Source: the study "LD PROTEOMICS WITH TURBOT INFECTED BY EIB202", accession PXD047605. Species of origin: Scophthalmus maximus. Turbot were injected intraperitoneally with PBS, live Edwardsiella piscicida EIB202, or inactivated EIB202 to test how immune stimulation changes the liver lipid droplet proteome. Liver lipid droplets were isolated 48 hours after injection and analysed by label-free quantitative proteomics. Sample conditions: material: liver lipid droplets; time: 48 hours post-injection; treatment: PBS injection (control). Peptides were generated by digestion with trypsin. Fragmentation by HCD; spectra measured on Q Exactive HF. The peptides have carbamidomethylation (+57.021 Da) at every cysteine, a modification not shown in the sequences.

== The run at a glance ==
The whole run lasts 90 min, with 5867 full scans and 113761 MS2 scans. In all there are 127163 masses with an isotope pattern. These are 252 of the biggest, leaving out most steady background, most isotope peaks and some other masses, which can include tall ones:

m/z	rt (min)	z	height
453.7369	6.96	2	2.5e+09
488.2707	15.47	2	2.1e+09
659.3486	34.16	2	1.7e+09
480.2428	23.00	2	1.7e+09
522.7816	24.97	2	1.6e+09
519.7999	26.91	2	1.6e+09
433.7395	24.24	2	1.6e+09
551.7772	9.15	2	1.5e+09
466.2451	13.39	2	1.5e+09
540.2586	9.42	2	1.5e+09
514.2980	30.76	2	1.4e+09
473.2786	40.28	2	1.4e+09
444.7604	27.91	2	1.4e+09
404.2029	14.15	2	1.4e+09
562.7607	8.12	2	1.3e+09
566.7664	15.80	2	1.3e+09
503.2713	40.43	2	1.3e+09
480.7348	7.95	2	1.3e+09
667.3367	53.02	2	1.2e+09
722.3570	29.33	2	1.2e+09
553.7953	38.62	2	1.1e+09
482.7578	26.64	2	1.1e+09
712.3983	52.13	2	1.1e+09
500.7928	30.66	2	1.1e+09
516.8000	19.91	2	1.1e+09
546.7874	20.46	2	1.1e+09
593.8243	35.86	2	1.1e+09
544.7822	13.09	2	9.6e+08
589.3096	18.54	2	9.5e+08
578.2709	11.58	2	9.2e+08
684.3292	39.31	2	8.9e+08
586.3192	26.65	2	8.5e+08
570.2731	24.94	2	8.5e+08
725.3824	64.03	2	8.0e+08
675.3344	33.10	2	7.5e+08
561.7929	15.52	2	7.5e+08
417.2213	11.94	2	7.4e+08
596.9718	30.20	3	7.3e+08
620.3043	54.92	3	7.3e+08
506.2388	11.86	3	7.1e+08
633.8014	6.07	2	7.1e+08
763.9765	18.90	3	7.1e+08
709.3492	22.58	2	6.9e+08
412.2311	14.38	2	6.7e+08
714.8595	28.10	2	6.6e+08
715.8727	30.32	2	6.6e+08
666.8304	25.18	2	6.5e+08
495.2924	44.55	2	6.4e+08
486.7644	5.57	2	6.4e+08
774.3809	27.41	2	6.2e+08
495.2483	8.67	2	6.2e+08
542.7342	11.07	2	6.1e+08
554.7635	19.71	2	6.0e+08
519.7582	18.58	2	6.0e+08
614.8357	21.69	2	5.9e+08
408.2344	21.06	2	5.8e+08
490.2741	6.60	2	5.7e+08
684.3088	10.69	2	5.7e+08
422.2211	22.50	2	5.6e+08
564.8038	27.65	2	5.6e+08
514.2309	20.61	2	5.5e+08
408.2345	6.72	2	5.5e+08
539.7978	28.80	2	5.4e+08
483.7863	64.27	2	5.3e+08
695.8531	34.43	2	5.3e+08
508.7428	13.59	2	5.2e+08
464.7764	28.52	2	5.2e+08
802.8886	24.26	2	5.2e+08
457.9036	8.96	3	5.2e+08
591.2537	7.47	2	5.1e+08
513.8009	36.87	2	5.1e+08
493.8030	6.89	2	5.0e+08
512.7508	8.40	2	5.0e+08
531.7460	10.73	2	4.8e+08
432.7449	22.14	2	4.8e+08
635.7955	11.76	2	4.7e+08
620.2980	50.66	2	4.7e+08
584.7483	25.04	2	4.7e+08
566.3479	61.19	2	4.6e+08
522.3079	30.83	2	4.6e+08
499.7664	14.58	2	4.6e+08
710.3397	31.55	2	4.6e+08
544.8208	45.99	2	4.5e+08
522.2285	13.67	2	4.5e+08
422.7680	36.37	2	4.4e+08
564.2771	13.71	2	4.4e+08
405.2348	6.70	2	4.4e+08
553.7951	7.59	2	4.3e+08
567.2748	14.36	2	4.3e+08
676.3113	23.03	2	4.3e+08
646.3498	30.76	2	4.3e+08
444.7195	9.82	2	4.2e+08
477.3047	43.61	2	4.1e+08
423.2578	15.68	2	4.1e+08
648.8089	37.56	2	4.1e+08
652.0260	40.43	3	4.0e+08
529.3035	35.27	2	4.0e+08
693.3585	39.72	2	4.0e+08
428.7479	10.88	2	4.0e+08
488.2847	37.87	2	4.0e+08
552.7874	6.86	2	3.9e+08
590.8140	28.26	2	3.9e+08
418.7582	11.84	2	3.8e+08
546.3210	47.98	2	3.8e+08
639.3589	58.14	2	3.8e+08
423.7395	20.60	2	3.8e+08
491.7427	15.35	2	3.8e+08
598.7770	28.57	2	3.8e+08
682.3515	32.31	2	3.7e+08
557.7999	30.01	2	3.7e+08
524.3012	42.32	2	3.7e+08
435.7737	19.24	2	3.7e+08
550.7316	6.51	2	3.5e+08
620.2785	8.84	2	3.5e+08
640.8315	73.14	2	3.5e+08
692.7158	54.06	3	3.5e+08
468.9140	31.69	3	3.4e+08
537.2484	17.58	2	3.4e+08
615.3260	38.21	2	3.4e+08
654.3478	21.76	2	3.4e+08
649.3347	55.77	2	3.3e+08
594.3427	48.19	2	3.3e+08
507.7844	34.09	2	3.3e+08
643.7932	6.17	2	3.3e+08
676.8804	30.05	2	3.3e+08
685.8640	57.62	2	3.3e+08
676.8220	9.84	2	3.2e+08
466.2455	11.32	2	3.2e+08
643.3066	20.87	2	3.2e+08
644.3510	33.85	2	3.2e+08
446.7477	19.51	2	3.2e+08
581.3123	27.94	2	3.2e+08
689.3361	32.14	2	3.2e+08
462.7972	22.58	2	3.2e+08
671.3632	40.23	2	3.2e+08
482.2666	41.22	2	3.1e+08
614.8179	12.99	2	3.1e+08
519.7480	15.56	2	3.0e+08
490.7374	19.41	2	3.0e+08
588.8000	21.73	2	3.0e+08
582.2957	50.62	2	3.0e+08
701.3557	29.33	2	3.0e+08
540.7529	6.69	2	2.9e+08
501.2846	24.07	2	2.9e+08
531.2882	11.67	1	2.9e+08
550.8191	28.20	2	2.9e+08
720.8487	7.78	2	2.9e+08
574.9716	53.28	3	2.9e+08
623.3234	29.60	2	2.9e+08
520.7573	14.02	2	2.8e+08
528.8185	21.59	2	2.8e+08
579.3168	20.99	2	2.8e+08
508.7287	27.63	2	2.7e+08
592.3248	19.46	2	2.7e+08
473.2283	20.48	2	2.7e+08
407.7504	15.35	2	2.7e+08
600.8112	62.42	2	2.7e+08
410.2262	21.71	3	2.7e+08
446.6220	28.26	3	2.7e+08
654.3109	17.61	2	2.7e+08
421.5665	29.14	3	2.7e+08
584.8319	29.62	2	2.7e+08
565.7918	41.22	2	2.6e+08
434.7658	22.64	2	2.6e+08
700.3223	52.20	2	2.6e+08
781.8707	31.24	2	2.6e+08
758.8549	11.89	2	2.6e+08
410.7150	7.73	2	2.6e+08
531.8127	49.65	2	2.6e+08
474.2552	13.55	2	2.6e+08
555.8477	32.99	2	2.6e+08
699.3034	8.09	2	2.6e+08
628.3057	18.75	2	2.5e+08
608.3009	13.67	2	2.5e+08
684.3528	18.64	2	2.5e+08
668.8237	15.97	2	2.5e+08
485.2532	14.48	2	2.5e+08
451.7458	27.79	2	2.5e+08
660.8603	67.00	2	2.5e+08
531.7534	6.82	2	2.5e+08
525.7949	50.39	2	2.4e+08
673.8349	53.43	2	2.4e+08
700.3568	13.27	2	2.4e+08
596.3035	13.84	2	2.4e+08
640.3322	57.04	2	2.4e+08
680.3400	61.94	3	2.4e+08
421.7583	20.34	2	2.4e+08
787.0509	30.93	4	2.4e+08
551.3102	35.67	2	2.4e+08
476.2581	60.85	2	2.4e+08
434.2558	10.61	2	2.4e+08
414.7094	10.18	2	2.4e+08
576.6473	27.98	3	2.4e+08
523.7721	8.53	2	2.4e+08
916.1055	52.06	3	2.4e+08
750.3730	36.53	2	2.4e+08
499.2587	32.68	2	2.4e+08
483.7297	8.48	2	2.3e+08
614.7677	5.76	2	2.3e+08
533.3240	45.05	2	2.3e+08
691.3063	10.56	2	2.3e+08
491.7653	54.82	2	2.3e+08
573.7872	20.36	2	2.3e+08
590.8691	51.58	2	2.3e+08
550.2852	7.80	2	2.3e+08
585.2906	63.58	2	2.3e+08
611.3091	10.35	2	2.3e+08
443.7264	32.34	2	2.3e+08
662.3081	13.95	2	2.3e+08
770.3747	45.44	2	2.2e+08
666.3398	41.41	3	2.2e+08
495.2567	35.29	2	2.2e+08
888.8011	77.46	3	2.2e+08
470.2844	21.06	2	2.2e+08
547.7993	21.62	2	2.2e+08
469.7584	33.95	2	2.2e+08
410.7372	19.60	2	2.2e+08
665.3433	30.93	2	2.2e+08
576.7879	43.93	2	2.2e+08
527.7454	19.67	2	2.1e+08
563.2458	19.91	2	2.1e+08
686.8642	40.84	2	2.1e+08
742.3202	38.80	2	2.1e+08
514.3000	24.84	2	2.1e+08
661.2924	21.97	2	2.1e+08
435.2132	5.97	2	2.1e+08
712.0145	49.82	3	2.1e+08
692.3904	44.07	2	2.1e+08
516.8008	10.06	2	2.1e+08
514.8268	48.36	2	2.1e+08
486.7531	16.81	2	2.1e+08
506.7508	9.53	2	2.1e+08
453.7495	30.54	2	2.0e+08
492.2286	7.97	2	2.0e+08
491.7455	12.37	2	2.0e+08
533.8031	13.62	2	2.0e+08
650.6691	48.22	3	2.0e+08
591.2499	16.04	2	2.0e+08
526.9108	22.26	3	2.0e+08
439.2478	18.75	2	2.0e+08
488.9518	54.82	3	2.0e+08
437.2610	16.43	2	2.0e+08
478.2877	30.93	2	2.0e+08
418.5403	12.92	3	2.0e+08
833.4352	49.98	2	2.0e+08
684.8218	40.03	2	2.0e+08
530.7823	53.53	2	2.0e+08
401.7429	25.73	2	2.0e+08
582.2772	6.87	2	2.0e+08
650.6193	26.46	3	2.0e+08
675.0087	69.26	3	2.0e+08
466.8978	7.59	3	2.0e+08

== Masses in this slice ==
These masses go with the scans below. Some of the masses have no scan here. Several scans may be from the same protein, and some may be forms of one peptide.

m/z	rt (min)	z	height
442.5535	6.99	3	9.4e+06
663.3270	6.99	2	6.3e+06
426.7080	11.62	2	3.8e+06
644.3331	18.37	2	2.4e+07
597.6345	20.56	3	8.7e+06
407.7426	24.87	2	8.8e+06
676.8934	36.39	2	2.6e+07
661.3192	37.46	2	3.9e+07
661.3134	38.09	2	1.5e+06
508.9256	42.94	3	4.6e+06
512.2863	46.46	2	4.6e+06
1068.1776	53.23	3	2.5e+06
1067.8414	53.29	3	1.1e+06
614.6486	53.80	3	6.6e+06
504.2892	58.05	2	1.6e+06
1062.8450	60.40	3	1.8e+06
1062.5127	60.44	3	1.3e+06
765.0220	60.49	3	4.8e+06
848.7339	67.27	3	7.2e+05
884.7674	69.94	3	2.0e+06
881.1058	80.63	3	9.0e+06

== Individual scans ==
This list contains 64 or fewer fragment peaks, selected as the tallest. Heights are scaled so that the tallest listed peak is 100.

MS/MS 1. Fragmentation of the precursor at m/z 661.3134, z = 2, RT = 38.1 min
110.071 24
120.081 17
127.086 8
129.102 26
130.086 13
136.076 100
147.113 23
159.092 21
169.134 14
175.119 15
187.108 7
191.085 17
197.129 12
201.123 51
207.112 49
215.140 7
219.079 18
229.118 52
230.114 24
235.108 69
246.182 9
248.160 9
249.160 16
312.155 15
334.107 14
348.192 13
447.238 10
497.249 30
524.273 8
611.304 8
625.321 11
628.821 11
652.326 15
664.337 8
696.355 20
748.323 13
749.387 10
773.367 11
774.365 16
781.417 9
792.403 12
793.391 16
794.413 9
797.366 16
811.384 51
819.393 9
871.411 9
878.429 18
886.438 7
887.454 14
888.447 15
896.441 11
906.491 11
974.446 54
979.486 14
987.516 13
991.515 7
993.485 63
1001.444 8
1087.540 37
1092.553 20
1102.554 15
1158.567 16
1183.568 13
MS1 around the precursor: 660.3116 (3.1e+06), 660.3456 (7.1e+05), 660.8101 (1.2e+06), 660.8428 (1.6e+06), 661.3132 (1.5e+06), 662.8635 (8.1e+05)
Matched peaks:
m/z 147.11: y1
m/z 248.16: y2
m/z 524.27: y4
m/z 625.32: y5
m/z 696.36: y6
m/z 811.38: y7
m/z 974.45: y8
m/z 1087.54: y9
m/z 1158.57: y10
m/z 235.11: b2
m/z 348.19: b3
m/z 129.10: y1-H2O
m/z 130.09: y1-NH3
m/z 207.11: a2
m/z 120.08: immonium F
m/z 136.08: immonium Y
Sequence: YALYDATFETK
How sure: fairly high
From: GB1/RHD3-type G domain-containing protein (F2P81_008068, A0A6A4T184)

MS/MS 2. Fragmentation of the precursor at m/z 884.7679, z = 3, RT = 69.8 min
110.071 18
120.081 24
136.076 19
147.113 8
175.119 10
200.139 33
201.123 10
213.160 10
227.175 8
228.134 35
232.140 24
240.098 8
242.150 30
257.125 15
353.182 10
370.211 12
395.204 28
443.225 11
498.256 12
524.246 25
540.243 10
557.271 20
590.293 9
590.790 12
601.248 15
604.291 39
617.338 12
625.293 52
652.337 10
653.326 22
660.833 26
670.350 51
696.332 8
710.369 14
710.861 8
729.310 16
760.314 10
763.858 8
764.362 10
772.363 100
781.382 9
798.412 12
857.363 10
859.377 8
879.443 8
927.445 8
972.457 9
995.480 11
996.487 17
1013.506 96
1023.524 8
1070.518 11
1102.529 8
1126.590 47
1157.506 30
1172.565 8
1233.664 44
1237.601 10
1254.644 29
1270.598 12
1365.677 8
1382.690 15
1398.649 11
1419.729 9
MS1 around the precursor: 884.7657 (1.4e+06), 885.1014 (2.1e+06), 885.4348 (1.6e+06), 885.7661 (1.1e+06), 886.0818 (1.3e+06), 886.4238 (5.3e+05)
Matched peaks:
m/z 175.12: y1
m/z 232.14: y2
m/z 395.20: y3
m/z 524.25: y4
m/z 625.29: y5
m/z 772.36: y6
m/z 1013.51: y8
m/z 1126.59: y9
m/z 1254.64: y10
m/z 228.13: b2
m/z 443.23: b4
m/z 557.27: b5
m/z 670.35: b6
m/z 798.41: b7
m/z 927.45: b8
m/z 1157.51: b10
m/z 1270.60: b11
m/z 1398.65: b12
m/z 996.49: y8-NH3
m/z 498.26: y8-H2O^2
m/z 1365.68: y11-NH3
m/z 540.24: b5-NH3
m/z 652.34: b6-H2O
m/z 653.33: b6-NH3
m/z 781.38: b7-NH3
m/z 200.14: a2
m/z 201.12: internal LS
m/z 242.15: internal IQ
m/z 257.13: internal QQ
m/z 370.21: internal LQQ
m/z 120.08: immonium F
m/z 136.08: immonium Y
Sequence: NLSQNIQEDDLQQLQLFTEYGR
How sure: high
From: GB1/RHD3-type G domain-containing protein (F2P81_008068, A0A6A4T184)

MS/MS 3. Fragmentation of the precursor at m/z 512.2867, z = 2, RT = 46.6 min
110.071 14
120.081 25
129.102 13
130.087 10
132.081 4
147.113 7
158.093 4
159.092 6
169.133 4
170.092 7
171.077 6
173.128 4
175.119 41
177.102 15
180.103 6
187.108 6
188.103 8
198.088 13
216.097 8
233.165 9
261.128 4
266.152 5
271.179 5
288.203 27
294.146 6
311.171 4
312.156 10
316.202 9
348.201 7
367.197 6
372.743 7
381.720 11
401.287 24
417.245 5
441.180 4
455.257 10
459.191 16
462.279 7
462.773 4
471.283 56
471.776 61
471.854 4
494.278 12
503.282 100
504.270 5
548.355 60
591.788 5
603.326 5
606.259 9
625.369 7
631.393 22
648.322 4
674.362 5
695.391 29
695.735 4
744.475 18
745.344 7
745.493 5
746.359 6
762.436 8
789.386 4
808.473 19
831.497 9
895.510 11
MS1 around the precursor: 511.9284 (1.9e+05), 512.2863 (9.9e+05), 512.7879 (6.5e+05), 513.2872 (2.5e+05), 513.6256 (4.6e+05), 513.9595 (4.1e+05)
Matched peaks:
m/z 175.12: y1
m/z 288.20: y2
m/z 401.29: y3
m/z 548.36: y4
m/z 695.39: y5
m/z 348.20: y5^2
m/z 808.47: y6
m/z 895.51: y7
m/z 216.10: b2
m/z 158.09: y1-NH3
m/z 271.18: y2-NH3
m/z 631.39: y5-CH4SO
m/z 316.20: y5-CH4SO^2
m/z 744.48: y6-CH4SO
m/z 198.09: b2-H2O
m/z 311.17: b3-H2O
m/z 312.16: b3-NH3
m/z 459.19: b4-NH3
m/z 606.26: b5-NH3
m/z 188.10: a2
m/z 503.28: precursor-H2O^2
m/z 261.13: internal LM(ox)
m/z 120.08: immonium F
Sequence: QSLM(ox)FLIR
How sure: high
From: GB1/RHD3-type G domain-containing protein (F2P81_008068, A0A6A4T184)

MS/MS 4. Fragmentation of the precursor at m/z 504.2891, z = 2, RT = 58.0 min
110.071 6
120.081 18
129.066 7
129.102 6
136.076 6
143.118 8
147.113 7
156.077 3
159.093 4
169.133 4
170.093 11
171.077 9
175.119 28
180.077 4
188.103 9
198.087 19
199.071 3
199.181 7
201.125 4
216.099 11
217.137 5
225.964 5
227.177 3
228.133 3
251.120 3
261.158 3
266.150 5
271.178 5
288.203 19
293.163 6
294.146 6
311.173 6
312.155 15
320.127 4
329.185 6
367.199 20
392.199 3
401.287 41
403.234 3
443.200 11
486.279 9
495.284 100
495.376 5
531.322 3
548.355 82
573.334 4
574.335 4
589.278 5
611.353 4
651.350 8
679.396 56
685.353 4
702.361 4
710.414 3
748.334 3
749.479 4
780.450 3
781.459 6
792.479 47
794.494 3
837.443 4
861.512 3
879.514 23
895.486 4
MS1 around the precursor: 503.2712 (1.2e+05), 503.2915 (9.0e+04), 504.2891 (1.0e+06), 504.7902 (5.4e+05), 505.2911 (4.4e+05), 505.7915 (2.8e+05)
Against scan 3, this peptide measures about 16.00 Da lighter. The peaks in common include that scan's b2, y1, y2, y3 and y4. Shifted by that mass: that scan's y5 to 679.40, y6 to 792.48, y7 to 879.51.
Matched peaks:
m/z 175.12: y1
m/z 288.20: y2
m/z 401.29: y3
m/z 548.36: y4
m/z 679.40: y5
m/z 792.48: y6
m/z 879.51: y7
m/z 216.10: b2
m/z 329.19: b3
m/z 271.18: y2-NH3
m/z 198.09: b2-H2O
m/z 199.07: b2-NH3
m/z 311.17: b3-H2O
m/z 312.16: b3-NH3
m/z 443.20: b4-NH3
m/z 589.28: b5-H2O
m/z 702.36: b6-H2O
m/z 188.10: a2
m/z 495.28: precursor-H2O^2
m/z 199.18: internal LI-CO
m/z 201.13: internal SL
m/z 227.18: internal LI
m/z 261.16: internal FL
m/z 392.20: internal LMF
m/z 120.08: immonium F
Sequence: QSLMFLIR
How sure: high
From: GB1/RHD3-type G domain-containing protein (F2P81_008068, A0A6A4T184)

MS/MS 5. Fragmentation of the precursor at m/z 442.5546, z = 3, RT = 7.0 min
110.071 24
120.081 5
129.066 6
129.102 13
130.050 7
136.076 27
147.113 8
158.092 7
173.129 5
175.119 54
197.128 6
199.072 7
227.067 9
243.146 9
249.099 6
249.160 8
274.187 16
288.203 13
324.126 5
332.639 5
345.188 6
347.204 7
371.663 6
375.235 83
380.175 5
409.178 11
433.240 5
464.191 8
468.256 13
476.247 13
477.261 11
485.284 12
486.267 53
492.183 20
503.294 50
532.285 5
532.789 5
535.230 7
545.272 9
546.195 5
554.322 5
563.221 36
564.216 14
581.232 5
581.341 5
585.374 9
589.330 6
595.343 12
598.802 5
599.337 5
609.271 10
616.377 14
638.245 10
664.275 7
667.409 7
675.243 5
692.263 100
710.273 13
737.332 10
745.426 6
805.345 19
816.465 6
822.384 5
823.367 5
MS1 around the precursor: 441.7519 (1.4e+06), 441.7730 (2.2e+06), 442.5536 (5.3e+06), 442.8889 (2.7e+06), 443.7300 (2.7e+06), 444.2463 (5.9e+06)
Matched peaks:
m/z 175.12: y1
m/z 274.19: y2
m/z 375.24: y3
m/z 503.29: y4
m/z 616.38: y5
m/z 745.43: y6
m/z 816.47: y7
m/z 477.26: y8^2
m/z 598.80: y10^2
m/z 581.23: b5
m/z 710.27: b6
m/z 158.09: y1-NH3
m/z 485.28: y4-H2O
m/z 486.27: y4-NH3
m/z 243.15: y4-H2O^2
m/z 468.26: y8-H2O^2
m/z 532.29: y9-H2O^2
m/z 227.07: b2-H2O
m/z 492.18: b4-H2O
m/z 563.22: b5-H2O
m/z 692.26: b6-H2O
m/z 805.35: b7-H2O
m/z 110.07: immonium H
m/z 532.79: y9-H2O^2 isotope
Sequence: EDQHAELQTVR
How sure: high
From: GB1/RHD3-type G domain-containing protein (F2P81_008068, A0A6A4T184)

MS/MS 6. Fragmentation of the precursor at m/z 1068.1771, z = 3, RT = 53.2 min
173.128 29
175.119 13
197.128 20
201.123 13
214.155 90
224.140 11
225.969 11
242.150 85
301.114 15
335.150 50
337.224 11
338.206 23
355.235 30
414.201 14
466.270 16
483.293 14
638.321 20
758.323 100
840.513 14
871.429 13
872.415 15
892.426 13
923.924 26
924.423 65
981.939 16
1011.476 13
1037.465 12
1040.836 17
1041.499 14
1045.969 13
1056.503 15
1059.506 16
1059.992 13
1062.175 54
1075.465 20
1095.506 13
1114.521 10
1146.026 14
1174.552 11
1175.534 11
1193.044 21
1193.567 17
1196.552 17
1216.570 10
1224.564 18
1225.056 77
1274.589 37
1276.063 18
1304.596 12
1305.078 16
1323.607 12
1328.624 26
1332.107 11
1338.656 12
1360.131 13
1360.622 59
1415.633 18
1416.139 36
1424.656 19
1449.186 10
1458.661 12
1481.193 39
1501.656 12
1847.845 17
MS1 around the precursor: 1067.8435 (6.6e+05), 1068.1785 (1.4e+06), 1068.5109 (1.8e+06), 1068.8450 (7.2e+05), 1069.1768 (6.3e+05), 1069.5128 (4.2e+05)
Matched peaks:
m/z 175.12: y1
m/z 335.15: y2
m/z 758.32: y6
m/z 871.43: y7
m/z 1075.47: y9
m/z 1174.55: y10
m/z 1458.66: y12
m/z 1847.85: y15
m/z 924.42: y15^2
m/z 981.94: y16^2
m/z 1045.97: y17^2
m/z 1095.51: y18^2
m/z 1146.03: y19^2
m/z 1196.55: y20^2
m/z 1225.06: y21^2
m/z 1274.59: y22^2
m/z 1332.11: y23^2
m/z 1360.62: y24^2
m/z 1424.66: y25^2
m/z 1481.19: y26^2
m/z 242.15: b2
m/z 355.24: b3
m/z 483.29: b4
m/z 1011.48: y9-CH4SO
m/z 1304.60: y11-NH3
m/z 892.43: y15-CH4SO^2
m/z 1037.47: y17-NH3^2
m/z 1216.57: y21-NH3^2
m/z 1323.61: y23-NH3^2
m/z 1328.62: y24-CH4SO^2
m/z 1415.63: y25-H2O^2
m/z 1416.14: y25-NH3^2
m/z 1449.19: y26-CH4SO^2
m/z 224.14: b2-H2O
m/z 337.22: b3-H2O
m/z 338.21: b3-NH3
m/z 466.27: b4-NH3
m/z 638.32: b6-NH3
m/z 1338.66: b13-NH3
m/z 214.16: a2
m/z 1062.18: precursor-H2O^3
m/z 173.13: internal TV-CO
m/z 201.12: internal TV
m/z 301.11: internal QGD
m/z 414.20: internal LQGD
Sequence: QILQGDVGTTVQDPYQ(deam)HFVGM(ox)LPPNDCR
How sure: fairly high
From: GB1/RHD3-type G domain-containing protein (F2P81_008068, A0A6A4T184)

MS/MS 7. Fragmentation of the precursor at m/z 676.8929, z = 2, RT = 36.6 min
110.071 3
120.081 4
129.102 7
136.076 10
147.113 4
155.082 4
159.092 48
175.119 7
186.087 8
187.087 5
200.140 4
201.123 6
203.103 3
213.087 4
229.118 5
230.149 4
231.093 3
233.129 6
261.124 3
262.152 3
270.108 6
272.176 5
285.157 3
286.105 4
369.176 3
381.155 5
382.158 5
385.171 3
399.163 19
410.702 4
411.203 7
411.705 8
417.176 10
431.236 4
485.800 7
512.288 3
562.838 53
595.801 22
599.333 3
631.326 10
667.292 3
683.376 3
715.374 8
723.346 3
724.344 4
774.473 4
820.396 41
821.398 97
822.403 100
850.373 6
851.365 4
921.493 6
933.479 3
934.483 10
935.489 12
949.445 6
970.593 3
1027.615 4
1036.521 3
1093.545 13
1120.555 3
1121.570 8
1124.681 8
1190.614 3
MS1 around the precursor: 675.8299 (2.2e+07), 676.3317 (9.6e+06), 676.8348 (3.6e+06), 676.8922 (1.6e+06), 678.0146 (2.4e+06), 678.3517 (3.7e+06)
Matched peaks:
m/z 147.11: y1
m/z 774.47: y7
m/z 970.59: y9
m/z 485.80: y9^2
m/z 1027.62: y10
m/z 562.84: y11^2
m/z 229.12: b2
m/z 129.10: y1-H2O
m/z 201.12: a2
Sequence: VEPGPVQIVTVSK
How sure: fairly high
From: GB1/RHD3-type G domain-containing protein (F2P81_008068, A0A6A4T184)
Further peaks fit a co-eluting peptide: ETWLPYEAGQR (2+), giving y1 175.12, b3 417.18, y4 431.24, y6 723.35, y7 820.40, y8 933.48

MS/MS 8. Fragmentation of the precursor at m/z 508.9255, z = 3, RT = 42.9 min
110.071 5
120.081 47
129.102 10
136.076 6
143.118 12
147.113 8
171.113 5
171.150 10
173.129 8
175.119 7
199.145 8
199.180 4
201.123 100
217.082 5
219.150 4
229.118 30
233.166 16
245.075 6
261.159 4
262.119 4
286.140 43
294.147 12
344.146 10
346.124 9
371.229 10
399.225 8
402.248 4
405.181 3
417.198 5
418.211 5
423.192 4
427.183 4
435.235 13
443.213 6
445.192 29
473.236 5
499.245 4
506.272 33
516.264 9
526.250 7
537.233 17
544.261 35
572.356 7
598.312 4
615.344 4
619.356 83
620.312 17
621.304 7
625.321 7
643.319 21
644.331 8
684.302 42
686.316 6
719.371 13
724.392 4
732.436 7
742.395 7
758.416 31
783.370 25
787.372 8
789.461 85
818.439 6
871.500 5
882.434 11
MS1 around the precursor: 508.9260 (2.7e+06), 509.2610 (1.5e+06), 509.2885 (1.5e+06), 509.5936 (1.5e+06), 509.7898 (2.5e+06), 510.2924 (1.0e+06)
Matched peaks:
m/z 147.11: y1
m/z 294.15: y2
m/z 423.19: y3
m/z 537.23: y4
m/z 684.30: y5
m/z 783.37: y6
m/z 882.43: y7
m/z 201.12: b2
m/z 445.19: b4
m/z 544.26: b5
m/z 742.40: b7
m/z 129.10: y1-H2O
m/z 405.18: y3-H2O
m/z 473.24: y4-CH4SO
m/z 719.37: y6-CH4SO
m/z 818.44: y7-CH4SO
m/z 427.18: b4-H2O
m/z 526.25: b5-H2O
m/z 625.32: b6-H2O
m/z 724.39: b7-H2O
m/z 173.13: a2
m/z 417.20: a4
m/z 516.26: a5
m/z 344.15: internal DEV
m/z 346.12: internal TDE
m/z 443.21: internal DEVV
m/z 120.08: immonium F
Sequence: VTDEVVVVFNEM(ox)K
How sure: high
From: GB1/RHD3-type G domain-containing protein (F2P81_008068, A0A6A4T184)

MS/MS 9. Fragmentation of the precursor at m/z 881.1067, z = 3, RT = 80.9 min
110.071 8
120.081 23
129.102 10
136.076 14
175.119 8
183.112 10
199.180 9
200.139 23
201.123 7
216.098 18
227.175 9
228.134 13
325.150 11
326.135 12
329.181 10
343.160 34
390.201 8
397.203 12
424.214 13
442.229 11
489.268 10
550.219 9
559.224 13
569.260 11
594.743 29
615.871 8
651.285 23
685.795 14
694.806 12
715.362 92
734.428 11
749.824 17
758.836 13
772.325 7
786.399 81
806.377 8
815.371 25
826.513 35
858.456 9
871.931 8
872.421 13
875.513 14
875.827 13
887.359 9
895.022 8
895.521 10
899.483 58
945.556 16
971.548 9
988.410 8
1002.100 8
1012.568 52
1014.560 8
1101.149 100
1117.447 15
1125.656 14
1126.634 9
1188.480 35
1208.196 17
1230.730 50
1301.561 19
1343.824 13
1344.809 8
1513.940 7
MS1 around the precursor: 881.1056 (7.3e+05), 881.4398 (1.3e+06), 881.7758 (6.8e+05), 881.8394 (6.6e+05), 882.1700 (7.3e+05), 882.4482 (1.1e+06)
Matched peaks:
m/z 390.20: y3
m/z 489.27: y4
m/z 715.36: y6
m/z 786.40: y7
m/z 899.48: y8
m/z 1012.57: y9
m/z 1125.66: y10
m/z 772.33: b7
m/z 887.36: b8
m/z 988.41: b9
m/z 1117.45: b10
m/z 559.22: b10^2
m/z 1188.48: b11
m/z 594.74: b11^2
m/z 1301.56: b12
m/z 651.29: b12^2
m/z 694.81: b13^2
m/z 758.84: b14^2
m/z 815.37: b15^2
m/z 871.93: b16^2
m/z 129.10: y1-H2O
m/z 550.22: b10-H2O^2
m/z 685.80: b13-H2O^2
m/z 749.82: b14-H2O^2
m/z 806.38: b15-H2O^2
m/z 183.11: internal LS-H2O
m/z 199.18: internal IL-CO
m/z 200.14: internal VQ-CO
m/z 201.12: internal LS
m/z 216.10: internal SQ
m/z 227.18: internal IL
m/z 228.13: internal VQ
m/z 329.18: internal LSQ
m/z 343.16: internal VQD
m/z 569.26: internal PEVQD
m/z 110.07: immonium H
m/z 120.08: immonium F
Sequence: DDHSFGLDTEALSQILLAPEVQDK
How sure: high
From: GB1/RHD3-type G domain-containing protein (F2P81_008068, A0A6A4T184)

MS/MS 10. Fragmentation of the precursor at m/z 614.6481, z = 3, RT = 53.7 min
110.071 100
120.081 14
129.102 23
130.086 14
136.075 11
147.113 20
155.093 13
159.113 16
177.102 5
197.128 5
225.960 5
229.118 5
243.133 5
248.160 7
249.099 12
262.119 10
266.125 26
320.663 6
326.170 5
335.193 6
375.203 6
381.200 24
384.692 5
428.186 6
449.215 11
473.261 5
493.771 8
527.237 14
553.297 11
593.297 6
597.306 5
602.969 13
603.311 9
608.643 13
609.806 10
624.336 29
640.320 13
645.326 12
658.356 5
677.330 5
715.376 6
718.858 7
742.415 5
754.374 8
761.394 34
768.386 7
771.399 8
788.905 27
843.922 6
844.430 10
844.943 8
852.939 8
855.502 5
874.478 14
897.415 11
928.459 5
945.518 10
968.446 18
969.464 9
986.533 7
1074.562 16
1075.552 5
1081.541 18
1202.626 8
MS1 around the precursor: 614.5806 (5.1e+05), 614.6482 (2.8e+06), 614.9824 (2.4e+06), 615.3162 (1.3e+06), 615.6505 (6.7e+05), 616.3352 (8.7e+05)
Matched peaks:
m/z 147.11: y1
m/z 248.16: y2
m/z 335.19: y3
m/z 553.30: y5
m/z 624.34: y6
m/z 761.39: y7
m/z 381.20: y7^2
m/z 874.48: y8
m/z 945.52: y9
m/z 473.26: y9^2
m/z 1074.56: y10
m/z 1202.63: y11
m/z 658.36: y12^2
m/z 715.38: y13^2
m/z 788.91: y14^2
m/z 852.94: y15^2
m/z 266.13: b2
m/z 527.24: b4
m/z 640.32: b5
m/z 320.66: b5^2
m/z 768.39: b6
m/z 384.69: b6^2
m/z 897.42: b7
m/z 449.22: b7^2
m/z 1081.54: b9
m/z 609.81: b10^2
m/z 645.33: b11^2
m/z 718.86: b12^2
m/z 754.37: b13^2
m/z 129.10: y1-H2O
m/z 130.09: y1-NH3
m/z 593.30: y11-NH3^2
m/z 844.43: y15-NH3^2
m/z 249.10: b2-NH3
m/z 608.64: precursor-H2O^3
m/z 262.12: internal FN
m/z 375.20: internal FNL
m/z 110.07: immonium H
m/z 120.08: immonium F
Sequence: HQFNLQEALHAFASTK
How sure: high
From: GB1/RHD3-type G domain-containing protein (F2P81_008068, A0A6A4T184)

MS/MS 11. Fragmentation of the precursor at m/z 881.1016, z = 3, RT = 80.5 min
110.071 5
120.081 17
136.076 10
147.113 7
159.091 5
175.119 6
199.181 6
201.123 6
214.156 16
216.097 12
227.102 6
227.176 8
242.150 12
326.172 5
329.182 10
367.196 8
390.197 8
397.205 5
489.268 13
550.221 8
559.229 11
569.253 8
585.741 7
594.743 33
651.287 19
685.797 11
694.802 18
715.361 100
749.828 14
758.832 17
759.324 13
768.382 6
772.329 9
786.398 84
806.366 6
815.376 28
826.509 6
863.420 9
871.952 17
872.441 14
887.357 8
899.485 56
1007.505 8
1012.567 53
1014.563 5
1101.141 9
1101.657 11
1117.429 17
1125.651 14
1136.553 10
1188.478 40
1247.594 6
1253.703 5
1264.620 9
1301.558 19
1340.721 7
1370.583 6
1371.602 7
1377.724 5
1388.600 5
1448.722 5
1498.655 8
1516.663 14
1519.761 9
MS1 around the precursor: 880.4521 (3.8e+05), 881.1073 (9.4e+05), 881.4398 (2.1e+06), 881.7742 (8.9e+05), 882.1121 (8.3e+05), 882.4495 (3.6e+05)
The same precursor as scan 9 and at about the same time. Shared peaks include scan 9's b15^2, y3, y4, y6, y7, y8, y9 and y10.
Matched peaks:
m/z 147.11: y1
m/z 390.20: y3
m/z 489.27: y4
m/z 715.36: y6
m/z 786.40: y7
m/z 899.49: y8
m/z 1012.57: y9
m/z 1125.65: y10
m/z 1253.70: y11
m/z 1340.72: y12
m/z 772.33: b7
m/z 887.36: b8
m/z 1117.43: b10
m/z 559.23: b10^2
m/z 1188.48: b11
m/z 594.74: b11^2
m/z 1301.56: b12
m/z 651.29: b12^2
m/z 1388.60: b13
m/z 694.80: b13^2
m/z 1516.66: b14
m/z 758.83: b14^2
m/z 815.38: b15^2
m/z 768.38: y7-H2O
m/z 550.22: b10-H2O^2
m/z 585.74: b11-H2O^2
m/z 1370.58: b13-H2O
m/z 685.80: b13-H2O^2
m/z 1498.66: b14-H2O
m/z 749.83: b14-H2O^2
m/z 806.37: b15-H2O^2
m/z 199.18: internal IL-CO
m/z 201.12: internal LS
m/z 214.16: internal QI-CO
m/z 216.10: internal SQ
m/z 227.10: internal PE
m/z 227.18: internal IL
m/z 242.15: internal QI
m/z 326.17: internal PEV
m/z 329.18: internal LSQ
m/z 397.21: internal APEV
m/z 569.25: internal PEVQD
m/z 110.07: immonium H
m/z 120.08: immonium F
Sequence: DDHSFGLDTEALSQILLAPEVQDK
How sure: high
From: GB1/RHD3-type G domain-containing protein (F2P81_008068, A0A6A4T184)

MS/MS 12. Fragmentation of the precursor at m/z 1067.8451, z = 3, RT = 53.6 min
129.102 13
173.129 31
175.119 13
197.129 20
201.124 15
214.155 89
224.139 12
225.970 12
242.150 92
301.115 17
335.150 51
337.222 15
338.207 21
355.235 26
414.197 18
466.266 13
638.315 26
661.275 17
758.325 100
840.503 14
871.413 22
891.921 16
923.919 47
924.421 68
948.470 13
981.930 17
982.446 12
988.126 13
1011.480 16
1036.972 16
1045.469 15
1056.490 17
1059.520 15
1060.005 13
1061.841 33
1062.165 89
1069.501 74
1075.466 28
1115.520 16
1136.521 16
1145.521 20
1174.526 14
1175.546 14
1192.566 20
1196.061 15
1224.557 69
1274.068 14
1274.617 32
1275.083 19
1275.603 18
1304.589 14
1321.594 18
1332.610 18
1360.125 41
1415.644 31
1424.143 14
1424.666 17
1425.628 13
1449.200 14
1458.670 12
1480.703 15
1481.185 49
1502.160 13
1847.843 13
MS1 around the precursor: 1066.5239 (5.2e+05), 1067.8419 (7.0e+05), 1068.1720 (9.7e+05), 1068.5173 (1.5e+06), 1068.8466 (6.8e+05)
Against scan 6, the neutral mass is about 1.00 Da lighter. Shared peaks include scan 6's b3, y1, y2, y6, y7, y9, y10 and y12. Shifted by that mass, divided by the ion's charge: scan 6's y15^2 to 923.92, y17^2 to 1045.47, y19^2 to 1145.52, y20^2 to 1196.06, y21^2 to 1224.56.
Matched peaks:
m/z 175.12: y1
m/z 335.15: y2
m/z 661.28: y5
m/z 758.33: y6
m/z 871.41: y7
m/z 1075.47: y9
m/z 1174.53: y10
m/z 1321.59: y11
m/z 1458.67: y12
m/z 923.92: y15^2
m/z 1045.47: y17^2
m/z 1145.52: y19^2
m/z 1196.06: y20^2
m/z 1224.56: y21^2
m/z 1274.07: y22^2
m/z 1360.13: y24^2
m/z 1424.14: y25^2
m/z 1480.70: y26^2
m/z 242.15: b2
m/z 355.24: b3
m/z 1304.59: y11-NH3
m/z 891.92: y15-CH4SO^2
m/z 1036.97: y17-NH3^2
m/z 1136.52: y19-H2O^2
m/z 1192.57: y21-CH4SO^2
m/z 1415.64: y25-NH3^2
m/z 224.14: b2-H2O
m/z 337.22: b3-H2O
m/z 338.21: b3-NH3
m/z 466.27: b4-NH3
m/z 638.32: b6-NH3
m/z 214.16: a2
m/z 1061.84: precursor-H2O^3
m/z 1062.17: precursor-NH3^3
m/z 173.13: internal TV-CO
m/z 201.12: internal TV
m/z 301.12: internal QGD
m/z 414.20: internal LQGD
m/z 924.42: y15^2 isotope
Sequence: QILQGDVGTTVQDPYQHFVGM(ox)LPPNDCR
How sure: high
From: GB1/RHD3-type G domain-containing protein (F2P81_008068, A0A6A4T184)

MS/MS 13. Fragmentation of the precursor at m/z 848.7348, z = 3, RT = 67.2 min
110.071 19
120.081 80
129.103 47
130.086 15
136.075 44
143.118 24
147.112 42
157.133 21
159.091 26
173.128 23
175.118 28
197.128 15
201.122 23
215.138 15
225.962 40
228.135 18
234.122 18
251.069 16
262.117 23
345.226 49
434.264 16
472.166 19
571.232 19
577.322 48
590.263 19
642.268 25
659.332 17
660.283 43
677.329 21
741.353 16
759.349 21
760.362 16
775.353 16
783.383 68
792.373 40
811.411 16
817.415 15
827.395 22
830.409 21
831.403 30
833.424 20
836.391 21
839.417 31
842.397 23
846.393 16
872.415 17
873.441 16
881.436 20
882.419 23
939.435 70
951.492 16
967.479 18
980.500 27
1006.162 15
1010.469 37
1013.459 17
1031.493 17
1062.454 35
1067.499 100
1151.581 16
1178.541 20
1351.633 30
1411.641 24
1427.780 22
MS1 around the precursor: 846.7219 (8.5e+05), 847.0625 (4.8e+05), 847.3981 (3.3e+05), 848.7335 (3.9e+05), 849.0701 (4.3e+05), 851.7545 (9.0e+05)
Matched peaks:
m/z 147.11: y1
m/z 434.26: y4
m/z 792.37: y7
m/z 939.44: y8
m/z 1010.47: y9
m/z 1067.50: y10
m/z 1411.64: y13
m/z 836.39: y15^2
m/z 660.28: b7
m/z 759.35: b8
m/z 129.10: y1-H2O
m/z 130.09: y1-NH3
m/z 659.33: y6-H2O
m/z 775.35: y7-NH3
m/z 1178.54: y11-NH3
m/z 472.17: b5-H2O
m/z 571.23: b6-H2O
m/z 642.27: b7-H2O
m/z 741.35: b8-H2O
m/z 842.40: precursor-H2O^3
m/z 120.08: immonium F
Sequence: SDGTEVAVLLM(ox)DTQGAFDDQSTVK at M+1
How sure: fairly high
From: GB1/RHD3-type G domain-containing protein (F2P81_008068, A0A6A4T184)

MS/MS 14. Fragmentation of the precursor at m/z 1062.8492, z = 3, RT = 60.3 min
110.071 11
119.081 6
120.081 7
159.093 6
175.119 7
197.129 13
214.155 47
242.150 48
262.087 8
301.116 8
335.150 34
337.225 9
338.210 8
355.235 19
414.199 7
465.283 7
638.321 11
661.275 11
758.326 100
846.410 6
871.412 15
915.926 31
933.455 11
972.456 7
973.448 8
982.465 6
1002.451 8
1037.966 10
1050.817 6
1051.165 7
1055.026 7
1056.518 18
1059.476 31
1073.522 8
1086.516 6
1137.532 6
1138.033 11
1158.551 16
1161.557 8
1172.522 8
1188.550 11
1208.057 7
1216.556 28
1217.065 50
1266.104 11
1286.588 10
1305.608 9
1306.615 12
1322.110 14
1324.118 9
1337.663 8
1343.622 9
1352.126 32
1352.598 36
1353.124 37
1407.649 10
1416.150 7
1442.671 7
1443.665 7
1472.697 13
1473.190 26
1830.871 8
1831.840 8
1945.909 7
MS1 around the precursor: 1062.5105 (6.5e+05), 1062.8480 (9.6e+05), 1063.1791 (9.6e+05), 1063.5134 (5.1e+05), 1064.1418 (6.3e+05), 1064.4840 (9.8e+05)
Matched peaks:
m/z 175.12: y1
m/z 335.15: y2
m/z 661.28: y5
m/z 758.33: y6
m/z 871.41: y7
m/z 1002.45: y8
m/z 1059.48: y9
m/z 1158.55: y10
m/z 1305.61: y11
m/z 1442.67: y12
m/z 1830.87: y15
m/z 915.93: y15^2
m/z 973.45: y16^2
m/z 1137.53: y19^2
m/z 1216.56: y21^2
m/z 1266.10: y22^2
m/z 1352.13: y24^2
m/z 1416.15: y25^2
m/z 1472.70: y26^2
m/z 242.15: b2
m/z 355.24: b3
m/z 1208.06: y21-NH3^2
m/z 1343.62: y24-NH3^2
m/z 1407.65: y25-NH3^2
m/z 337.23: b3-H2O
m/z 338.21: b3-NH3
m/z 465.28: b4-H2O
m/z 638.32: b6-NH3
m/z 1337.66: b13-H2O
m/z 1055.03: b19-H2O^2
m/z 214.16: a2
m/z 1056.52: precursor-H2O^3
m/z 301.12: internal QGD
m/z 414.20: internal LQGD
m/z 110.07: immonium H
m/z 120.08: immonium F
m/z 1138.03: y19^2 isotope
m/z 1217.07: y21^2 isotope
m/z 1306.62: y11 isotope
m/z 1443.67: y12 isotope
m/z 1473.19: y26^2 isotope
Sequence: QILQGDVGTTVQDPYQHFVGMLPPNDCR at M+1
How sure: high
From: GB1/RHD3-type G domain-containing protein (F2P81_008068, A0A6A4T184)

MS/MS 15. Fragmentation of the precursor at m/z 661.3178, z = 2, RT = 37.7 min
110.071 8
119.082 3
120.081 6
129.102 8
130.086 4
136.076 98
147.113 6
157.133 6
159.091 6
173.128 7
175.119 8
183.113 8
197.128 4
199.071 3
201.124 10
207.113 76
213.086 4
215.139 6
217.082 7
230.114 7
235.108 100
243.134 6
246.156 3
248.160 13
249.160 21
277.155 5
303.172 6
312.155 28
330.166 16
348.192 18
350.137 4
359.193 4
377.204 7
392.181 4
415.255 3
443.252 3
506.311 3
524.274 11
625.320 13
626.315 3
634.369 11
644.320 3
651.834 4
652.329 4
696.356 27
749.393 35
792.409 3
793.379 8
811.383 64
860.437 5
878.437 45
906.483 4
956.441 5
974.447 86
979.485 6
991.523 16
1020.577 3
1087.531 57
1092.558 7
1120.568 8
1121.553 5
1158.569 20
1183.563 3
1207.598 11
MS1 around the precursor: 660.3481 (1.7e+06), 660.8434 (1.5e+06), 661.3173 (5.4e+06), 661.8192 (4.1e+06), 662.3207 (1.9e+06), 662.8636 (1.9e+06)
The same precursor as scan 1 and at about the same time. Recurring here: that scan's y2, y4, y5, y6, y7, y8, y9 and y10.
Matched peaks:
m/z 147.11: y1
m/z 248.16: y2
m/z 377.20: y3
m/z 524.27: y4
m/z 625.32: y5
m/z 696.36: y6
m/z 811.38: y7
m/z 974.45: y8
m/z 1087.53: y9
m/z 1158.57: y10
m/z 235.11: b2
m/z 348.19: b3
m/z 129.10: y1-H2O
m/z 130.09: y1-NH3
m/z 359.19: y3-H2O
m/z 793.38: y7-H2O
m/z 956.44: y8-H2O
m/z 207.11: a2
m/z 249.16: internal LY-CO
m/z 277.16: internal LY
m/z 350.14: internal YDA
m/z 392.18: internal LYD
m/z 120.08: immonium F
m/z 136.08: immonium Y
Sequence: YALYDATFETK
How sure: high
From: GB1/RHD3-type G domain-containing protein (F2P81_008068, A0A6A4T184)

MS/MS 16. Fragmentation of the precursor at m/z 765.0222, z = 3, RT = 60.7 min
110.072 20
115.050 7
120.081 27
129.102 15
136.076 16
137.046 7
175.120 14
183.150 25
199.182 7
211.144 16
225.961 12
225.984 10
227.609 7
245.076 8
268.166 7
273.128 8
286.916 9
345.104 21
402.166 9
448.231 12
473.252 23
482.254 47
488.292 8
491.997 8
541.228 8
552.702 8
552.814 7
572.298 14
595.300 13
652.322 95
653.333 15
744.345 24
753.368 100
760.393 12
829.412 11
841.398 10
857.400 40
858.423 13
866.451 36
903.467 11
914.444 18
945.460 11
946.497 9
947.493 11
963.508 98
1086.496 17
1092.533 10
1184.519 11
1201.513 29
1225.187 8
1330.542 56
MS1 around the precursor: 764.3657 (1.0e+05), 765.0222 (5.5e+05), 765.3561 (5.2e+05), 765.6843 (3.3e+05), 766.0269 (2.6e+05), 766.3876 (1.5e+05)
Matched peaks:
m/z 175.12: y1
m/z 448.23: y3
m/z 595.30: y4
m/z 652.32: y5
m/z 753.37: y6
m/z 866.45: y7
m/z 963.51: y8
m/z 482.25: y8^2
m/z 1092.53: y9
m/z 744.35: b6
m/z 857.40: b7
m/z 914.44: b8
m/z 1086.50: b10
m/z 1201.51: b11
m/z 1330.54: b12
m/z 473.25: y8-H2O^2
m/z 541.23: b5-NH3
m/z 115.05: internal GG
m/z 183.15: internal PL-CO
m/z 211.14: internal PL
m/z 245.08: internal DE
m/z 345.10: internal GGDD
m/z 120.08: immonium F
Sequence: KGEENWLGGDDEPLTGFSWR
How sure: high
From: GB1/RHD3-type G domain-containing protein (F2P81_008068, A0A6A4T184)

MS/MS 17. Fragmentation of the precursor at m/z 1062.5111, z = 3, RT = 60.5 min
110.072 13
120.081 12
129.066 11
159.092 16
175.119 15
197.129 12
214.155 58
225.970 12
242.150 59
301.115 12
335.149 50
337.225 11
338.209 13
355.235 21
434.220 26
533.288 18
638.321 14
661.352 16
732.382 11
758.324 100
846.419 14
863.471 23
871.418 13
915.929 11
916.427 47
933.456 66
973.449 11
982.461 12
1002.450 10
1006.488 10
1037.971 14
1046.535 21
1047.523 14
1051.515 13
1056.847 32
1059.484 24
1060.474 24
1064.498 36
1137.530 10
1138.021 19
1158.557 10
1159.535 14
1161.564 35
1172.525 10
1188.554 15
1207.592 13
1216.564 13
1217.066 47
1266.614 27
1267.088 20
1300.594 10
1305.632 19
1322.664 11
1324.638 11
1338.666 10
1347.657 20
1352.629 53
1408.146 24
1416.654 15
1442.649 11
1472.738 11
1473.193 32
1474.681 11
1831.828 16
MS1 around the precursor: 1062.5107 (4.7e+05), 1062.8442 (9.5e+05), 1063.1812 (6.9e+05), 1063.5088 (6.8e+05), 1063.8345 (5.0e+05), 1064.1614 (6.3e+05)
Against scan 12, the neutral mass is about 16.00 Da lighter. Recurring here: that scan's b2, b3, y1, y2, y6 and y7. Shifted by that mass, divided by the ion's charge: that scan's y9 to 1059.48, y12 to 1442.65, y15^2 to 915.93, y19^2 to 1137.53, y21^2 to 1216.56.
Matched peaks:
m/z 175.12: y1
m/z 335.15: y2
m/z 758.32: y6
m/z 871.42: y7
m/z 1002.45: y8
m/z 1059.48: y9
m/z 1158.56: y10
m/z 1305.63: y11
m/z 1442.65: y12
m/z 915.93: y15^2
m/z 973.45: y16^2
m/z 1137.53: y19^2
m/z 1216.56: y21^2
m/z 242.15: b2
m/z 355.24: b3
m/z 337.23: b3-H2O
m/z 338.21: b3-NH3
m/z 638.32: b6-NH3
m/z 1338.67: b13-NH3
m/z 214.16: a2
m/z 1056.85: precursor-NH3^3
m/z 301.12: internal QGD
m/z 110.07: immonium H
m/z 120.08: immonium F
Sequence: QILQGDVGTTVQDPYQHFVGMLPPNDCR
How sure: high
From: GB1/RHD3-type G domain-containing protein (F2P81_008068, A0A6A4T184)

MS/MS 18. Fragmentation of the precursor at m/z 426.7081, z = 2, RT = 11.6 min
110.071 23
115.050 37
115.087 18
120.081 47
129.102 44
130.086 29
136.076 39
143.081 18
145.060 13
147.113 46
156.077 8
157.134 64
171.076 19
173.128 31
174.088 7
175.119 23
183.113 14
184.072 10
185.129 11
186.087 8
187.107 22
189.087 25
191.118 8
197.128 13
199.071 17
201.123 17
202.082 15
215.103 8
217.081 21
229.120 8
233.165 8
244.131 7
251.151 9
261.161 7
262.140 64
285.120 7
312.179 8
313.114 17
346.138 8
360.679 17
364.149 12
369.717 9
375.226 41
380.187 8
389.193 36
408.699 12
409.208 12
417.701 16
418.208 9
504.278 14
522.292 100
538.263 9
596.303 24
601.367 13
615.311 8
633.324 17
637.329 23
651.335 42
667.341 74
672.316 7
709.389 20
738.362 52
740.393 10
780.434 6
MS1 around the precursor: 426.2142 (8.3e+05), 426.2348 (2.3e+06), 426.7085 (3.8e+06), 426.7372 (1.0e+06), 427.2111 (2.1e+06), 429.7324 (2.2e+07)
Matched peaks:
m/z 147.11: y1
m/z 262.14: y2
m/z 375.23: y3
m/z 522.29: y4
m/z 651.34: y5
m/z 738.36: y6
m/z 115.05: b2
m/z 202.08: b3
m/z 129.10: y1-H2O
m/z 130.09: y1-NH3
m/z 244.13: y2-H2O
m/z 504.28: y4-H2O
m/z 633.32: y5-H2O
m/z 360.68: y6-H2O^2
m/z 389.19: y7-H2O^2
m/z 184.07: b3-H2O
m/z 313.11: b4-H2O
m/z 174.09: a3
m/z 417.70: precursor-H2O^2
m/z 145.06: internal GS
m/z 189.09: internal SE-CO
m/z 199.07: internal SE-H2O
m/z 201.12: internal LD-CO
m/z 217.08: internal SE
m/z 229.12: internal LD
m/z 233.17: internal FL-CO
m/z 261.16: internal FL
m/z 346.14: internal SEF-H2O
m/z 364.15: internal SEF
m/z 120.08: immonium F
Sequence: GGSEFLDK
How sure: high
From: GB1/RHD3-type G domain-containing protein (F2P81_008068, A0A6A4T184)

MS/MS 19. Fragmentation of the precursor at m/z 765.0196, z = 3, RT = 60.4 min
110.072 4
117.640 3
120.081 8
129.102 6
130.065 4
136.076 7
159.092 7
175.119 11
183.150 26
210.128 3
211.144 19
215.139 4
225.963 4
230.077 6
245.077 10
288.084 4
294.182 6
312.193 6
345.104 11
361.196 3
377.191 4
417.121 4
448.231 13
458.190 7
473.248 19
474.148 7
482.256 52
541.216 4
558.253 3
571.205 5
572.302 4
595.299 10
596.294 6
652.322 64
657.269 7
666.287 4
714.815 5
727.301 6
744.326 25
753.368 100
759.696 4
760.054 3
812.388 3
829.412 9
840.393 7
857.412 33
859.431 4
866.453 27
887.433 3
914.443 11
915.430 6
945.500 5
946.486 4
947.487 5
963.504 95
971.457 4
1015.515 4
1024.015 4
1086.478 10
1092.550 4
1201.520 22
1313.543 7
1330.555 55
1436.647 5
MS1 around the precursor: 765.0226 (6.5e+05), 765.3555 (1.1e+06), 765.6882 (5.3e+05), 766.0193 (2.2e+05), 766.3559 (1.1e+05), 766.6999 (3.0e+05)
The same precursor as scan 16 and at about the same time. Recurring here: that scan's y3, y4, y5, y6, y7, y8, y8^2 and y9.
Matched peaks:
m/z 175.12: y1
m/z 361.20: y2
m/z 448.23: y3
m/z 595.30: y4
m/z 652.32: y5
m/z 753.37: y6
m/z 377.19: y6^2
m/z 866.45: y7
m/z 963.50: y8
m/z 482.26: y8^2
m/z 1092.55: y9
m/z 1436.65: y13
m/z 558.25: b5
m/z 744.33: b6
m/z 857.41: b7
m/z 914.44: b8
m/z 971.46: b9
m/z 1086.48: b10
m/z 1201.52: b11
m/z 1330.56: b12
m/z 945.50: y8-H2O
m/z 946.49: y8-NH3
m/z 473.25: y8-H2O^2
m/z 727.30: b6-NH3
m/z 840.39: b7-NH3
m/z 657.27: b12-NH3^2
m/z 183.15: internal PL-CO
m/z 211.14: internal PL
m/z 215.14: internal LT
m/z 230.08: internal GGD
m/z 245.08: internal DE
m/z 288.08: internal GDD
m/z 294.18: internal PLT-H2O
m/z 312.19: internal PLT
m/z 345.10: internal GGDD
m/z 120.08: immonium F
m/z 159.09: immonium W
m/z 947.49: y8-NH3 isotope
Sequence: KGEENWLGGDDEPLTGFSWR
How sure: high
From: GB1/RHD3-type G domain-containing protein (F2P81_008068, A0A6A4T184)

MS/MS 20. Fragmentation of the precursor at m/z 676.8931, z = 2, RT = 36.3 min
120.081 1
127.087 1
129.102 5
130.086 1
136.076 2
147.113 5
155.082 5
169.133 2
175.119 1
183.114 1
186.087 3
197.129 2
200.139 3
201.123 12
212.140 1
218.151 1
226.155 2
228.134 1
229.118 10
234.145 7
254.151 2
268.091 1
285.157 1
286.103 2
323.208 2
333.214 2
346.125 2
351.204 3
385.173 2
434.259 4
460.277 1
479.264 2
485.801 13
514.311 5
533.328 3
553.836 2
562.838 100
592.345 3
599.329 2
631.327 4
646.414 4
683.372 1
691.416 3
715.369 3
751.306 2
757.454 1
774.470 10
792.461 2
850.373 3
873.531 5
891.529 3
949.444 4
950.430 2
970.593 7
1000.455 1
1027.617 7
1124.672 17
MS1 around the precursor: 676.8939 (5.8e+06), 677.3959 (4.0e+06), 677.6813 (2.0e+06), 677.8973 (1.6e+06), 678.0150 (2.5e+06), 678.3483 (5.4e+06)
The same precursor as scan 7 and at about the same time. The peaks in common include scan 7's b2, y1, y7, y9, y9^2, y10 and y11^2.
Matched peaks:
m/z 147.11: y1
m/z 234.15: y2
m/z 333.21: y3
m/z 434.26: y4
m/z 533.33: y5
m/z 646.41: y6
m/z 774.47: y7
m/z 970.59: y9
m/z 485.80: y9^2
m/z 1027.62: y10
m/z 514.31: y10^2
m/z 1124.67: y11
m/z 562.84: y11^2
m/z 229.12: b2
m/z 129.10: y1-H2O
m/z 130.09: y1-NH3
m/z 553.84: y11-H2O^2
m/z 201.12: a2
m/z 127.09: internal PG-CO
m/z 155.08: internal PG
m/z 169.13: internal PV-CO
m/z 197.13: internal PV
m/z 200.14: internal VQ-CO
m/z 228.13: internal VQ
m/z 254.15: internal GPV
m/z 351.20: internal PGPV
m/z 479.26: internal PGPVQ
m/z 592.35: internal PGPVQI
Sequence: VEPGPVQIVTVSK
How sure: high
From: GB1/RHD3-type G domain-containing protein (F2P81_008068, A0A6A4T184)

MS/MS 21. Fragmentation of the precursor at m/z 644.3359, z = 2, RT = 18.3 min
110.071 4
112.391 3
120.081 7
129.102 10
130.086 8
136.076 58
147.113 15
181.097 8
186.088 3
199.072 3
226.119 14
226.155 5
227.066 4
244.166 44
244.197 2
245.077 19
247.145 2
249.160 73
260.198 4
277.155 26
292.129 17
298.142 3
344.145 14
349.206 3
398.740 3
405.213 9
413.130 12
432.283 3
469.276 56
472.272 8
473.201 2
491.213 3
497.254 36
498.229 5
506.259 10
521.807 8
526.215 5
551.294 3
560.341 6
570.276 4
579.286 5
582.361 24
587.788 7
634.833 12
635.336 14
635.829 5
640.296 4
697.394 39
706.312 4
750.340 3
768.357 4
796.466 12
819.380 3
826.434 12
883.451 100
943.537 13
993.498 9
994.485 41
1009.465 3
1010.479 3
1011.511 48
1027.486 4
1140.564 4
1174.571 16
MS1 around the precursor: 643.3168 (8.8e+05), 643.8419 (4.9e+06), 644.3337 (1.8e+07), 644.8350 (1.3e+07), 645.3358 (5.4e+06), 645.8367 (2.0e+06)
Matched peaks:
m/z 147.11: y1
m/z 244.17: y2
m/z 469.28: y4
m/z 582.36: y5
m/z 697.39: y6
m/z 826.43: y7
m/z 883.45: y8
m/z 1011.51: y9
m/z 506.26: y9^2
m/z 1174.57: y10
m/z 587.79: y10^2
m/z 277.16: b2
m/z 405.21: b3
m/z 706.31: b6
m/z 129.10: y1-H2O
m/z 130.09: y1-NH3
m/z 226.16: y2-H2O
m/z 993.50: y9-H2O
m/z 994.49: y9-NH3
m/z 497.25: y9-H2O^2
m/z 249.16: a2
m/z 186.09: internal QG
m/z 226.12: internal PQ
m/z 292.13: internal YQ
m/z 136.08: immonium Y
Sequence: IYQGEDLPQPK
How sure: high
From: GB1/RHD3-type G domain-containing protein (F2P81_008068, A0A6A4T184)
Further peaks fit a co-eluting peptide: EDVFVHQTAIK (2+), giving b2 245.08, y2 260.20, b3 344.15, y4 432.28, b4 491.21, y5 560.34, y7 796.47, y8 943.54, b9 1027.49, b10 1140.56

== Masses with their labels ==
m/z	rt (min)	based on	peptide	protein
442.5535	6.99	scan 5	EDQHAELQTVR	GB1/RHD3-type G domain-containing protein (A0A6A4T184)
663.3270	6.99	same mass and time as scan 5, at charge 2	EDQHAELQTVR	GB1/RHD3-type G domain-containing protein (A0A6A4T184)
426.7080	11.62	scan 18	GGSEFLDK	GB1/RHD3-type G domain-containing protein (A0A6A4T184)
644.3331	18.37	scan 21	IYQGEDLPQPK	GB1/RHD3-type G domain-containing protein (A0A6A4T184)
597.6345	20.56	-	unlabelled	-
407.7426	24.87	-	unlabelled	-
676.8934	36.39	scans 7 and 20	VEPGPVQIVTVSK	GB1/RHD3-type G domain-containing protein (A0A6A4T184)
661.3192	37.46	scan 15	YALYDATFETK	GB1/RHD3-type G domain-containing protein (A0A6A4T184)
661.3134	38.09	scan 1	YALYDATFETK	GB1/RHD3-type G domain-containing protein (A0A6A4T184)
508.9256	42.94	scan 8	VTDEVVVVFNEM(ox)K	GB1/RHD3-type G domain-containing protein (A0A6A4T184)
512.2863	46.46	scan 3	QSLM(ox)FLIR	GB1/RHD3-type G domain-containing protein (A0A6A4T184)
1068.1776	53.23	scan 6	QILQGDVGTTVQDPYQ(deam)HFVGM(ox)LPPNDCR	GB1/RHD3-type G domain-containing protein (A0A6A4T184)
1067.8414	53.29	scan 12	QILQGDVGTTVQDPYQHFVGM(ox)LPPNDCR	GB1/RHD3-type G domain-containing protein (A0A6A4T184)
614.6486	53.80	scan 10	HQFNLQEALHAFASTK	GB1/RHD3-type G domain-containing protein (A0A6A4T184)
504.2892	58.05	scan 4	QSLMFLIR	GB1/RHD3-type G domain-containing protein (A0A6A4T184)
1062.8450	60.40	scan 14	QILQGDVGTTVQDPYQHFVGMLPPNDCR at M+1	GB1/RHD3-type G domain-containing protein (A0A6A4T184)
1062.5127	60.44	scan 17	QILQGDVGTTVQDPYQHFVGMLPPNDCR	GB1/RHD3-type G domain-containing protein (A0A6A4T184)
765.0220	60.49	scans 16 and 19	KGEENWLGGDDEPLTGFSWR	GB1/RHD3-type G domain-containing protein (A0A6A4T184)
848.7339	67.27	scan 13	SDGTEVAVLLM(ox)DTQGAFDDQSTVK at M+1	GB1/RHD3-type G domain-containing protein (A0A6A4T184)
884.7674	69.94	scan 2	NLSQNIQEDDLQQLQLFTEYGR	GB1/RHD3-type G domain-containing protein (A0A6A4T184)
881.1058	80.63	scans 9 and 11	DDHSFGLDTEALSQILLAPEVQDK	GB1/RHD3-type G domain-containing protein (A0A6A4T184)

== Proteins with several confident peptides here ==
- Scans 1, 2, 3, 4, 5, 6, 7, 8, 9, 10, 11, 12, 13, 14, 15, 16, 17, 18, 19, 20 and 21: 13 peptides of GB1/RHD3-type G domain-containing protein (F2P81_008068, A0A6A4T184). These scans cover residues 3-39, 68-87, 109-132, 151-172, 184-191, 205-212, 218-228, 309-319, 365-380, 510-522 and 558-596 of its 703 residues.